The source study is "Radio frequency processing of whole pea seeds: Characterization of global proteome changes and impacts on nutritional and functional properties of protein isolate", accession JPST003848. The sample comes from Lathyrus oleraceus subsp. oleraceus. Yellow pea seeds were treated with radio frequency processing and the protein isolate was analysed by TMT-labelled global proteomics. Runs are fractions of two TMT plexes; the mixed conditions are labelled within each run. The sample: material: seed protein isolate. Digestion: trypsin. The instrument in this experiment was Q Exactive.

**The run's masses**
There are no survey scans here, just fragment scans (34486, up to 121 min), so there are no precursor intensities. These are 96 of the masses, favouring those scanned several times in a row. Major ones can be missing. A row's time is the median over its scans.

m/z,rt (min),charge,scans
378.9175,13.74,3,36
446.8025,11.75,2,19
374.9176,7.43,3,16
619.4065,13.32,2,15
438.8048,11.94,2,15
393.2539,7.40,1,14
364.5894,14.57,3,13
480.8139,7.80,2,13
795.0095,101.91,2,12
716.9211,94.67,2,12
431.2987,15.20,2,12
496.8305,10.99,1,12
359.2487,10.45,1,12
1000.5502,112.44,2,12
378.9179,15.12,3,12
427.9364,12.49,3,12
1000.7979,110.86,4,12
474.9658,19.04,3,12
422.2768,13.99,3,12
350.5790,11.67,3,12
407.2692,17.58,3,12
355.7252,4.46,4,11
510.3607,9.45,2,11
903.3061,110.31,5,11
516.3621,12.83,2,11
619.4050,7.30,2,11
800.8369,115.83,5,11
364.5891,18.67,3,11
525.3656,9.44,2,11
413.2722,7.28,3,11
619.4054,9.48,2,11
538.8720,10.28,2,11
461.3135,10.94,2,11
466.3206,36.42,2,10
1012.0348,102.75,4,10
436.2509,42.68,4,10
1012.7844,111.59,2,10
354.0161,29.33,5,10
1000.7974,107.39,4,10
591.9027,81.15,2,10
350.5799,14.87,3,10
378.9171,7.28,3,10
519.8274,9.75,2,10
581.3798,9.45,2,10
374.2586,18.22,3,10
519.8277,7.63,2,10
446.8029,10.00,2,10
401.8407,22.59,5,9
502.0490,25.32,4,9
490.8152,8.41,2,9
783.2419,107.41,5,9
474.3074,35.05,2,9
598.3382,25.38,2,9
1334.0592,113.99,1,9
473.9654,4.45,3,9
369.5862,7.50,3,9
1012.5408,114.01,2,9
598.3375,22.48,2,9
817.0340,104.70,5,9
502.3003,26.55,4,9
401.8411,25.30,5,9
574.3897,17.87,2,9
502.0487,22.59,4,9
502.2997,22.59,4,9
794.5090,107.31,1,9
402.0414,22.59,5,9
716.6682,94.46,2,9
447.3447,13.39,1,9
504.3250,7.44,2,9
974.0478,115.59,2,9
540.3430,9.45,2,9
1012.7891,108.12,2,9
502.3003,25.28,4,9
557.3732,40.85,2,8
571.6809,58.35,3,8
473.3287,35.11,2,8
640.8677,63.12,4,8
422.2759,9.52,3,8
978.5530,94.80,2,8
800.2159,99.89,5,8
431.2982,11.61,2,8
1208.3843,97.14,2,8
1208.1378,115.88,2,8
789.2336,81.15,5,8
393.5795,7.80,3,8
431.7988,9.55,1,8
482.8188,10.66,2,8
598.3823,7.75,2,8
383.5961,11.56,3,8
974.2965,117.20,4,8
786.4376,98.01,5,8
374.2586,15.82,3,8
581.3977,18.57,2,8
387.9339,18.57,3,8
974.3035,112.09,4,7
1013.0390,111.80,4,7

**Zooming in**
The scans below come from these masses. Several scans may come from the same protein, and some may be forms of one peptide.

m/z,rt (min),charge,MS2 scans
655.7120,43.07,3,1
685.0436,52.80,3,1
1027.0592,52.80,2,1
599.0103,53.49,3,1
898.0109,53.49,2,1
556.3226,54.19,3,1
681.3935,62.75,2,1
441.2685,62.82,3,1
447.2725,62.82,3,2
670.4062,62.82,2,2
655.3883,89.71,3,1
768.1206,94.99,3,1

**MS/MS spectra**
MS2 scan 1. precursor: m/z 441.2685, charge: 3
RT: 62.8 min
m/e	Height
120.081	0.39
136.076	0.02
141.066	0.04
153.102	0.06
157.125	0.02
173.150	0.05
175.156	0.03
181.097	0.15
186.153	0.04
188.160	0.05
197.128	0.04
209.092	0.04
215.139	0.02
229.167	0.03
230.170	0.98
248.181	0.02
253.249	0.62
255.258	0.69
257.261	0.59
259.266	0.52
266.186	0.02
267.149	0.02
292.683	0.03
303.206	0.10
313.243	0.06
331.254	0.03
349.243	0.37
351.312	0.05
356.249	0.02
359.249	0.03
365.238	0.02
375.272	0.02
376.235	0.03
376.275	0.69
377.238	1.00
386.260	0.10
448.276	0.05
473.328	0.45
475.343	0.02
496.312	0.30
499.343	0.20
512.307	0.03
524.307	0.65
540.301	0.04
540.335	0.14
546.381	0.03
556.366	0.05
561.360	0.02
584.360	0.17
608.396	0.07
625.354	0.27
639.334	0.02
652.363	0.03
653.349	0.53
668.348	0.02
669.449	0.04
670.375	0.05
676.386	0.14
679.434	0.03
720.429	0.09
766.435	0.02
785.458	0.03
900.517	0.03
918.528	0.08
Matched peaks:
b1	377.238
whole tag	230.170
y1	376.275
b2	524.307
b3	653.349
y2	473.328
immonium F	120.081
a1	349.243
a2	496.312
a3	625.354
internal T[Dehydrated]P	181.097
internal T[Dehydrated]P-CO	153.102
y3	556.366
internal IT[Dehydrated]	197.128
y4	669.449
y1-NH3	359.249
b4	766.435
Plausible peptides:
1. [TMT6plex]-FFEIT[Dehydrated]PK[TMT6plex] (prob. 90%)
Protein: Cupin type-1 domain-containing protein (KIW84_050650, A0A9D5AEW2)

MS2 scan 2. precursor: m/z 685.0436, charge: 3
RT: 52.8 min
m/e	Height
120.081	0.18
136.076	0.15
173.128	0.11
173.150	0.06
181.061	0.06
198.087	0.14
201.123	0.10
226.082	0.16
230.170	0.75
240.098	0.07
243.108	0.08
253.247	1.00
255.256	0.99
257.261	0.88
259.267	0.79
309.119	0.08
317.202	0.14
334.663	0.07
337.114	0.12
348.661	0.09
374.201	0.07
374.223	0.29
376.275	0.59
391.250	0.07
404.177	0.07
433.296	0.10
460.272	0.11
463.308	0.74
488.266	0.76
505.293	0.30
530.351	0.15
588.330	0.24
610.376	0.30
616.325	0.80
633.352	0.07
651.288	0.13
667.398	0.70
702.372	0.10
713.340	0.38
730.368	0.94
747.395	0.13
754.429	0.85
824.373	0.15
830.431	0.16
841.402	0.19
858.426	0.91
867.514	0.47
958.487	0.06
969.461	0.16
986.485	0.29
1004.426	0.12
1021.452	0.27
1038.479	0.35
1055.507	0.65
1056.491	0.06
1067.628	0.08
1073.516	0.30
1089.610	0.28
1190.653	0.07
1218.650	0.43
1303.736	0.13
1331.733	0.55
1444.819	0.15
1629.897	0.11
Matched peaks:
b5	730.368
b6	858.426
y5	754.429
b4	616.325
b3	488.266
whole tag	230.170
y2	463.308
y4	667.398
b8-H2O	1055.507
y1	376.275
y6	867.514
b5-NH3	713.340
y3	610.376
b8	1073.516
b7	986.485
b2	374.223
a4	588.330
b6-NH3	841.402
immonium F	120.081
a6	830.431
b7-NH3	969.461
b1	317.202
internal SI-CO	173.128
a3	460.272
internal SI	201.123
a5	702.372
internal NQ	243.108
y8	1067.628
b8-NH3	1056.491
a7	958.487
Plausible peptides:
1. [TMT6plex]-SGNQNQQSILSGFSK[TMT6plex] (prob. 99%)
Protein: Cupin type-1 domain-containing protein (KIW84_050650, A0A9D5AEW2)

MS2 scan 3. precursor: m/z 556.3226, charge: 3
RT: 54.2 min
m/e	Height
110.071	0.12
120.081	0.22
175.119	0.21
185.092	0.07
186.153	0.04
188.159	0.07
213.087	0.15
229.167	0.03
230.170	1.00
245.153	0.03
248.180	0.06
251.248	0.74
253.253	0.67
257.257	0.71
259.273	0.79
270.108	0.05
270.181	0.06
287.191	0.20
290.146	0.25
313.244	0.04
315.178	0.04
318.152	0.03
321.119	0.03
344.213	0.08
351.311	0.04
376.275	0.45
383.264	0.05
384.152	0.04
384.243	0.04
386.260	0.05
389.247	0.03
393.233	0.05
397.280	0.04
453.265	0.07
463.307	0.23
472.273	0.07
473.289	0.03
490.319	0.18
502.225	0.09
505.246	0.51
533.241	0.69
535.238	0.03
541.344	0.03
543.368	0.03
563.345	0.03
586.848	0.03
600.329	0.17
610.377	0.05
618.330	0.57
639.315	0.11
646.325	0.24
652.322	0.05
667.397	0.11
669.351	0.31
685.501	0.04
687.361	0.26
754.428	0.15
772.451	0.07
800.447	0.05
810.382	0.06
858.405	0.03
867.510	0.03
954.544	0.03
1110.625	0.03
Compared with scan 2, the neutral mass is about 386.16 Da lighter. Shared peaks include scan 2's y1, y2, y3, y4, y5 and y6. Moved by the same mass: scan 2's b5 to 344.213 (b1 here), b6 to 472.273 (b2 here), b7 to 600.329 (b3 here), b8 to 687.361 (b4 here).
Matched peaks:
whole tag	230.170
y1	376.275
b4-H2O	669.351
b4	687.361
y2	463.307
immonium F	120.081
b3	600.329
y5	754.428
y4	667.397
b1	344.213
b2	472.273
a5	772.451
y3	610.377
b5	800.447
y6	867.510
Plausible peptides:
1. [TMT6plex]-NQQSILSGFSK[TMT6plex] (prob. 99%)
Protein: Cupin type-1 domain-containing protein (KIW84_050650, A0A9D5AEW2)

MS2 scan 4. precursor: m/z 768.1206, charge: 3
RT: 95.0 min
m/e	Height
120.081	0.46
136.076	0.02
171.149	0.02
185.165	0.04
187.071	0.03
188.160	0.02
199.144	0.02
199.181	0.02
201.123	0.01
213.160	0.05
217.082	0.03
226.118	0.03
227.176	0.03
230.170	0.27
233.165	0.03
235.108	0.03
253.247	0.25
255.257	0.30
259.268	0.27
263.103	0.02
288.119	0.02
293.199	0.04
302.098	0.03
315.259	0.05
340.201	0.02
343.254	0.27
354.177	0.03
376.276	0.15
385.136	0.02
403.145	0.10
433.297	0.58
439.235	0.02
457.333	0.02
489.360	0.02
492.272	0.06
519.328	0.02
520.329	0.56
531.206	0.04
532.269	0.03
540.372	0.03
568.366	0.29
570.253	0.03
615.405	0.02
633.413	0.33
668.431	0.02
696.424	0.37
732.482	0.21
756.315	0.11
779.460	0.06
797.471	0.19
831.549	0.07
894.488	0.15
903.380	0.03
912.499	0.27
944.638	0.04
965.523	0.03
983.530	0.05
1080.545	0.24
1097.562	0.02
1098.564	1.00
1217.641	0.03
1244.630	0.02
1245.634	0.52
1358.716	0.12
Matched peaks:
b8	1098.564
y2	433.297
y3	520.329
b9	1245.634
immonium F	120.081
b4	696.424
y4	633.413
b3	568.366
b1	343.254
b6	912.499
whole tag	230.170
b8-H2O	1080.545
y5	732.482
b5	797.471
y1	376.276
b6-H2O	894.488
b10	1358.716
internal TDAD	403.145
y6	831.549
b5-H2O	779.460
internal LV	213.160
a1	315.259
b7	983.530
internal LV-CO	185.165
y7	944.638
internal DA	187.071
a9	1217.641
b7-H2O	965.523
internal PQQ	354.177
a3	540.372
internal DF-CO	235.108
internal PQQTD	570.253
internal PQ	226.118
internal TD	217.082
internal DAD	302.098
internal IL	227.176
internal TDA	288.119
a4	668.431
internal VV	199.144
internal VV-CO	171.149
y4-H2O	615.405
internal IL-CO	199.181
internal DF	263.103
internal LS	201.123
Plausible peptides:
1. [TMT6plex]-LPQQTDADFILVVLSGK[TMT6plex] (prob. 99%)
Protein: Cupin type-1 domain-containing protein (KIW84_050650, A0A9D5AEW2)

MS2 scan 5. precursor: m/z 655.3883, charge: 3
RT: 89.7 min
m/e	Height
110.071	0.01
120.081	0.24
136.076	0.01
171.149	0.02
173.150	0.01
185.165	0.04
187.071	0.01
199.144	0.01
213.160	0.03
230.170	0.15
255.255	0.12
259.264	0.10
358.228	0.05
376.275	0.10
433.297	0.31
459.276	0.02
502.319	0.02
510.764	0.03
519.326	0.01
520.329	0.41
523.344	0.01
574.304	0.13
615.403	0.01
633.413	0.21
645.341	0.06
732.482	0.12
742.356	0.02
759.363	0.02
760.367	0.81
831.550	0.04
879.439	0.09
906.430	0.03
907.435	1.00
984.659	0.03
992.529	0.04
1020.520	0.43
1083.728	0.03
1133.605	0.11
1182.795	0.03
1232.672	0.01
Compared with scan 4, this peptide measures about 338.20 Da lighter. Recurring here: scan 4's y1, y2, y3, y4, y5 and y6. Moved by the same mass: that scan's b4 to 358.228 (b1 here), b5 to 459.276 (b2 here), b6 to 574.304 (b3 here), b7 to 645.341 (b4 here), b8 to 760.367 (b5 here).
Matched peaks:
b6	907.435
b5	760.367
b7	1020.520
y3	520.329
y2	433.297
immonium F	120.081
y4	633.413
whole tag	230.170
b3	574.304
y5	732.482
b8	1133.605
y1	376.275
a6	879.439
b4	645.341
b1	358.228
a7	992.529
y6	831.550
internal LV-CO	185.165
internal LV	213.160
b5-H2O	742.356
y3-H2O	502.319
internal VV-CO	171.149
b2	459.276
b9	1232.672
internal VV	199.144
internal DA	187.071
y4-H2O	615.403
Plausible peptides:
1. [TMT6plex]-QTDADFILVVLSGK[TMT6plex] (prob. 99%)
Protein: Cupin type-1 domain-containing protein (KIW84_050650, A0A9D5AEW2)

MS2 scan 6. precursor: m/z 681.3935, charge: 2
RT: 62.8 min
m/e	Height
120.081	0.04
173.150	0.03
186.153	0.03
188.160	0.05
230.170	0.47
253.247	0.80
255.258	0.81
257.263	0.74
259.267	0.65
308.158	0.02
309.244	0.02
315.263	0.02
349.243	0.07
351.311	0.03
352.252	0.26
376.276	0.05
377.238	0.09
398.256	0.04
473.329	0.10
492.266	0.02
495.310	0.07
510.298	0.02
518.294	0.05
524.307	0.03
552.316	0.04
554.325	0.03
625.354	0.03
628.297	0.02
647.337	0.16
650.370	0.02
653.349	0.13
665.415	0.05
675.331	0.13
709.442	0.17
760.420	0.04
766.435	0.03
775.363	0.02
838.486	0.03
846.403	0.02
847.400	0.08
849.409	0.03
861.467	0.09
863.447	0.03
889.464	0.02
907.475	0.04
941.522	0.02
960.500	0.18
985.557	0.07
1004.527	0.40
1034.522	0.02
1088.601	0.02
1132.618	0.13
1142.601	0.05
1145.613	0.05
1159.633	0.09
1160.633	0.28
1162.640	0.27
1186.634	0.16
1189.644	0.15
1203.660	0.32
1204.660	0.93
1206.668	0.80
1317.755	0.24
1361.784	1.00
Matched peaks: no ion series assigned
Plausible peptides: no reliable match

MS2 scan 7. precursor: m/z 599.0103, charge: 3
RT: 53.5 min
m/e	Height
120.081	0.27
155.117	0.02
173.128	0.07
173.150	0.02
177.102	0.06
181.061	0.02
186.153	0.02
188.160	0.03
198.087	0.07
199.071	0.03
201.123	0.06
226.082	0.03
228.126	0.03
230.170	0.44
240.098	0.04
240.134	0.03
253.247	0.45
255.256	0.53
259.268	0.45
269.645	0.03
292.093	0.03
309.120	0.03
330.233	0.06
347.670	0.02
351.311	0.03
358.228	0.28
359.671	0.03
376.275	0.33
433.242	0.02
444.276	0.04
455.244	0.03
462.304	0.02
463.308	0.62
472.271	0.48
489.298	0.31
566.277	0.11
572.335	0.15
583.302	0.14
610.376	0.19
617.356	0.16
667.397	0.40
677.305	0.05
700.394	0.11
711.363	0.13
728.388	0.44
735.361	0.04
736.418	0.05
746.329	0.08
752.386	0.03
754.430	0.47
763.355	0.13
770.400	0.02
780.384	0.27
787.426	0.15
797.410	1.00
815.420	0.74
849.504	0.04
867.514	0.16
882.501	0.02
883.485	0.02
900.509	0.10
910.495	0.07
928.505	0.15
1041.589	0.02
Compared with scan 3, this peptide measures about 128.06 Da heavier. Shared peaks include that scan's y1, y2, y3, y4, y5 and y6. Shifted by that mass: scan 3's b1 to 472.271 (b2 here), b3 to 728.388 (b4 here), b4 to 815.420 (b5 here), b5 to 928.505 (b6 here).
Matched peaks:
b5-H2O	797.410
b5	815.420
y2	463.308
b2	472.271
y5	754.430
b4	728.388
whole tag	230.170
y4	667.397
y1	376.275
b1	358.228
immonium F	120.081
y3	610.376
y6	867.514
b6	928.505
a3	572.335
a5	787.426
b3-NH3	583.302
b4-NH3	711.363
a4	700.394
a6	900.509
internal SI-CO	173.128
b6-H2O	910.495
a1	330.233
internal SI	201.123
y5-H2O	736.418
a2	444.276
y6-H2O	849.504
b2-NH3	455.244
b7	1041.589
Plausible peptides:
1. [TMT6plex]-QNQQSILSGFSK[TMT6plex] (prob. 99%)
Protein: Cupin type-1 domain-containing protein (KIW84_050650, A0A9D5AEW2)

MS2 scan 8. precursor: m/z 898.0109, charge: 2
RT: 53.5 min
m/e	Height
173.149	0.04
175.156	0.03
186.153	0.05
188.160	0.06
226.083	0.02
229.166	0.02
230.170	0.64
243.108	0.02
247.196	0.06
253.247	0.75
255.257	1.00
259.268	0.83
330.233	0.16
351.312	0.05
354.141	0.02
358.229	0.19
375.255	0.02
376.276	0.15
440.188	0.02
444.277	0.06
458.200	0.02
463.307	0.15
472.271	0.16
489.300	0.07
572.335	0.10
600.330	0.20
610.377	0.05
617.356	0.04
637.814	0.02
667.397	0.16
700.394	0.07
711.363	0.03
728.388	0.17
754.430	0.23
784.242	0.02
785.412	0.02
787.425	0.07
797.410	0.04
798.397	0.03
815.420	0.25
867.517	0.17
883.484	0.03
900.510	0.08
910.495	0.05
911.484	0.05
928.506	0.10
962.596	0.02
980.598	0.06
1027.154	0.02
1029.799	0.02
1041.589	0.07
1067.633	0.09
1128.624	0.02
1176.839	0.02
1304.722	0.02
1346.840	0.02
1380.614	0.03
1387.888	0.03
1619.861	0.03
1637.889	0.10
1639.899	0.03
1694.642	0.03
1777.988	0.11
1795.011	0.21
Same neutral mass as scan 7, at another charge and at about the same time. The peaks in common include scan 7's b6, b7, y1, y2, y3, y4, y5 and y6.
Matched peaks:
whole tag	230.170
b5	815.420
y5	754.430
p	1795.011
b3	600.330
b1	358.229
b4	728.388
y6	867.517
b2	472.271
y4	667.397
a1	330.233
y1	376.276
y2	463.307
b6	928.506
a3	572.335
y8	1067.633
a6	900.510
b7	1041.589
a5	787.425
a4	700.394
a2	444.277
y7	980.598
y3	610.377
b6-H2O	910.495
b6-NH3	911.484
b5-H2O	797.410
b5-NH3	798.397
b4-NH3	711.363
b8	1128.624
internal NQQS	458.200
y7-H2O	962.596
Plausible peptides:
1. [TMT6plex]-QNQQSILSGFSK[TMT6plex] (prob. 99%)
Protein: Cupin type-1 domain-containing protein (KIW84_050650, A0A9D5AEW2)

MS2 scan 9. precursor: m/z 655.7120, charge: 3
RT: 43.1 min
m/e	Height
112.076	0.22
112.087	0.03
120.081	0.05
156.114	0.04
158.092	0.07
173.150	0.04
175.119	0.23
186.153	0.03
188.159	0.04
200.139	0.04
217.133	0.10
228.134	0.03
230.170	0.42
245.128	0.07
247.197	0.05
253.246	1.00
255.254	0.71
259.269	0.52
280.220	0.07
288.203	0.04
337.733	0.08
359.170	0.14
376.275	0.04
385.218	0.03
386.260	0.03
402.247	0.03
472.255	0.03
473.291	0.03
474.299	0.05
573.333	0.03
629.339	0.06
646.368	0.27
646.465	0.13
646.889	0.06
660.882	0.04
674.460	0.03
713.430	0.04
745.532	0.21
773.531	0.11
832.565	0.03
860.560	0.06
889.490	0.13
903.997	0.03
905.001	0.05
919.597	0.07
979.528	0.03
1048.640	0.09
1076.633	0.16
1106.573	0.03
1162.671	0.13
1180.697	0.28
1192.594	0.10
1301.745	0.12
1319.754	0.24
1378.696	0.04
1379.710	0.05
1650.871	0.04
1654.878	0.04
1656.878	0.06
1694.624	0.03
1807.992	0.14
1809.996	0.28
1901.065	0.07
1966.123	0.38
Matched peaks:
whole tag	230.170
y5	646.368
b8	1319.754
y1	175.119
a3	745.532
internal PFN	359.170
a2	646.465
b8-H2O	1301.745
b3	773.531
y10	1192.594
b2^2	337.733
y1-NH3	158.092
y5-NH3	629.339
b4	860.560
b5^2	474.299
y12 isotope	1379.710
immonium F	120.081
y2	288.203
y12	1378.696
y3	402.247
internal PFNL	472.255
b2	674.460
y3-NH3	385.218
immonium R-NH3	112.087
a4	832.565
Plausible peptides:
1. [TMT6plex]-K[TMT6plex]SVSSRSEPFNLR (prob. 99%)
Protein: Cupin type-1 domain-containing protein (KIW84_050650, A0A9D5AEW2)

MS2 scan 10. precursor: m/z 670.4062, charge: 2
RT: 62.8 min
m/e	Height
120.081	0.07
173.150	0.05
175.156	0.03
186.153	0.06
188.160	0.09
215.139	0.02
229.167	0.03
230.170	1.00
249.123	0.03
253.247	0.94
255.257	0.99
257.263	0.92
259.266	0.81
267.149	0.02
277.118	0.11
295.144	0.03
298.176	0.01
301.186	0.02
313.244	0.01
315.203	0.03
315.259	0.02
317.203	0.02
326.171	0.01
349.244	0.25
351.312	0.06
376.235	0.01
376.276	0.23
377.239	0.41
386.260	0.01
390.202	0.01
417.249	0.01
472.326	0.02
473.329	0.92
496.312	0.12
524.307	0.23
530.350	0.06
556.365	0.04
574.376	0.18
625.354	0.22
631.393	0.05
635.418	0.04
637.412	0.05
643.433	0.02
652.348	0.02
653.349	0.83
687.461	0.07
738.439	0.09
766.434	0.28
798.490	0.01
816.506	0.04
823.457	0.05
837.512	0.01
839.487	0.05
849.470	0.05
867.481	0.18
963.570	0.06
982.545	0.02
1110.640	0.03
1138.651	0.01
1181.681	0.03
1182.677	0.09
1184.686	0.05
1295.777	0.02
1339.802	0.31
Compared with scan 1, this peptide measures about 18.01 Da heavier. The peaks in common include that scan's b1, b2, b3, b4, y1 and y2. Shifted by that mass: that scan's y3 to 574.376, y4 to 687.461.
Matched peaks:
whole tag	230.170
y2	473.329
b3	653.349
b1	377.239
p	1339.802
b4	766.434
a1	349.244
b2	524.307
y1	376.276
a3	625.354
y3	574.376
b5	867.481
a2	496.312
a4	738.439
immonium F	120.081
y4	687.461
y6	963.570
b5-H2O	849.470
a5	839.487
y5	816.506
y3-H2O	556.365
internal FEI	390.202
y5-H2O	798.490
Plausible peptides:
1. [TMT6plex]-FFEITPK[TMT6plex] (prob. 99%)
Protein: Cupin type-1 domain-containing protein (KIW84_050650, A0A9D5AEW2)

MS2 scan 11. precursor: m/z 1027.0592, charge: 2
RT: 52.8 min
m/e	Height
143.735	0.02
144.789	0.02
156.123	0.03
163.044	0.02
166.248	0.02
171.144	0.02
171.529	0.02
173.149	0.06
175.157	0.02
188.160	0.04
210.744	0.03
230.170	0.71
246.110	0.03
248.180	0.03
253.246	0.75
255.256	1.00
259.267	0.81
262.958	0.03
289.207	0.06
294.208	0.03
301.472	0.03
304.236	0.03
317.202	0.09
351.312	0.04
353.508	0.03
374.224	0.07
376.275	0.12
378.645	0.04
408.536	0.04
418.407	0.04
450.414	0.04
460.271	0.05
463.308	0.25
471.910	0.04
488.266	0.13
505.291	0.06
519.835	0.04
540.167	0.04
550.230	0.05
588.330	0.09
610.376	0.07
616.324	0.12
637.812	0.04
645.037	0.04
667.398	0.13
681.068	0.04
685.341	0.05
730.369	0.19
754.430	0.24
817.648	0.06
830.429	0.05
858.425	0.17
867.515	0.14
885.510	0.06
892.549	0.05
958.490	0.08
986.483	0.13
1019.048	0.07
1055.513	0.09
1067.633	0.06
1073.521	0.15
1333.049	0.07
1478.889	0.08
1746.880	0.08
The same neutral mass as scan 2, at another charge and at about the same time. The peaks in common include scan 2's b8, y1, y2, y3, y4, y5, y6 and y8.
Matched peaks:
whole tag	230.170
y2	463.308
y5	754.430
b5	730.369
b6	858.425
b8	1073.521
y6	867.515
b7	986.483
y4	667.398
b3	488.266
b4	616.324
y1	376.275
b1	317.202
b8-H2O	1055.513
a4	588.330
a7	958.490
b2	374.224
y3	610.376
a1	289.207
y8	1067.633
a6	830.429
a3	460.271
Plausible peptides:
1. [TMT6plex]-SGNQNQQSILSGFSK[TMT6plex] (prob. 99%)
Protein: Cupin type-1 domain-containing protein (KIW84_050650, A0A9D5AEW2)

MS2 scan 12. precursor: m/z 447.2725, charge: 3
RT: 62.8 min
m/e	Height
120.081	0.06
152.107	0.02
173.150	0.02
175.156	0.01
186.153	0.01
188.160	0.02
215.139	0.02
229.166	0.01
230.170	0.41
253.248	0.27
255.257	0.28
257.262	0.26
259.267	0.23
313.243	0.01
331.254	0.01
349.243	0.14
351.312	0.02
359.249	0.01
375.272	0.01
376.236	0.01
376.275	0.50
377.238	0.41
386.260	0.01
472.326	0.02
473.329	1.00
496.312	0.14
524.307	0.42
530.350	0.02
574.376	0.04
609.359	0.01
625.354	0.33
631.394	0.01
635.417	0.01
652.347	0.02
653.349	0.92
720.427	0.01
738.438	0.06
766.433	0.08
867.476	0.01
The same neutral mass as scan 10, in a different charge state and at about the same time. The peaks in common include that scan's b1, b2, b3, b4, b5, y1, y2 and y3.
Matched peaks:
y2	473.329
b3	653.349
y1	376.275
b2	524.307
whole tag	230.170
b1	377.238
a3	625.354
a2	496.312
a1	349.243
b4	766.433
a4	738.438
immonium F	120.081
y3	574.376
internal IT	215.139
b5	867.476
y1-NH3	359.249
Plausible peptides:
1. [TMT6plex]-FFEITPK[TMT6plex] (prob. 99%)
Protein: Cupin type-1 domain-containing protein (KIW84_050650, A0A9D5AEW2)

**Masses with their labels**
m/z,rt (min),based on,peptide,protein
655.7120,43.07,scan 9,[TMT6plex]-K[TMT6plex]SVSSRSEPFNLR,Cupin type-1 domain-containing protein (A0A9D5AEW2)
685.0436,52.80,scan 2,[TMT6plex]-SGNQNQQSILSGFSK[TMT6plex],Cupin type-1 domain-containing protein (A0A9D5AEW2)
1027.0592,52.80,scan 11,[TMT6plex]-SGNQNQQSILSGFSK[TMT6plex],Cupin type-1 domain-containing protein (A0A9D5AEW2)
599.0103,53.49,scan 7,[TMT6plex]-QNQQSILSGFSK[TMT6plex],Cupin type-1 domain-containing protein (A0A9D5AEW2)
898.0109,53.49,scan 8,[TMT6plex]-QNQQSILSGFSK[TMT6plex],Cupin type-1 domain-containing protein (A0A9D5AEW2)
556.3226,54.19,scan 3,[TMT6plex]-NQQSILSGFSK[TMT6plex],Cupin type-1 domain-containing protein (A0A9D5AEW2)
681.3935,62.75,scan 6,unknown,-
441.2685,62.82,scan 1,[TMT6plex]-FFEIT[Dehydrated]PK[TMT6plex],Cupin type-1 domain-containing protein (A0A9D5AEW2)
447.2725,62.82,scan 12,[TMT6plex]-FFEITPK[TMT6plex],Cupin type-1 domain-containing protein (A0A9D5AEW2)
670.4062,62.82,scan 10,[TMT6plex]-FFEITPK[TMT6plex],Cupin type-1 domain-containing protein (A0A9D5AEW2)
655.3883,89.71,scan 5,[TMT6plex]-QTDADFILVVLSGK[TMT6plex],Cupin type-1 domain-containing protein (A0A9D5AEW2)
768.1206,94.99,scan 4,[TMT6plex]-LPQQTDADFILVVLSGK[TMT6plex],Cupin type-1 domain-containing protein (A0A9D5AEW2)

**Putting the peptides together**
- Scans 1, 2, 3, 4, 5, 7, 8, 9, 10, 11 and 12: 7 peptides of Cupin type-1 domain-containing protein (KIW84_050650, A0A9D5AEW2). These scans cover residues 87-103, 165-179, 245-257 and 270-276 of its 463 residues.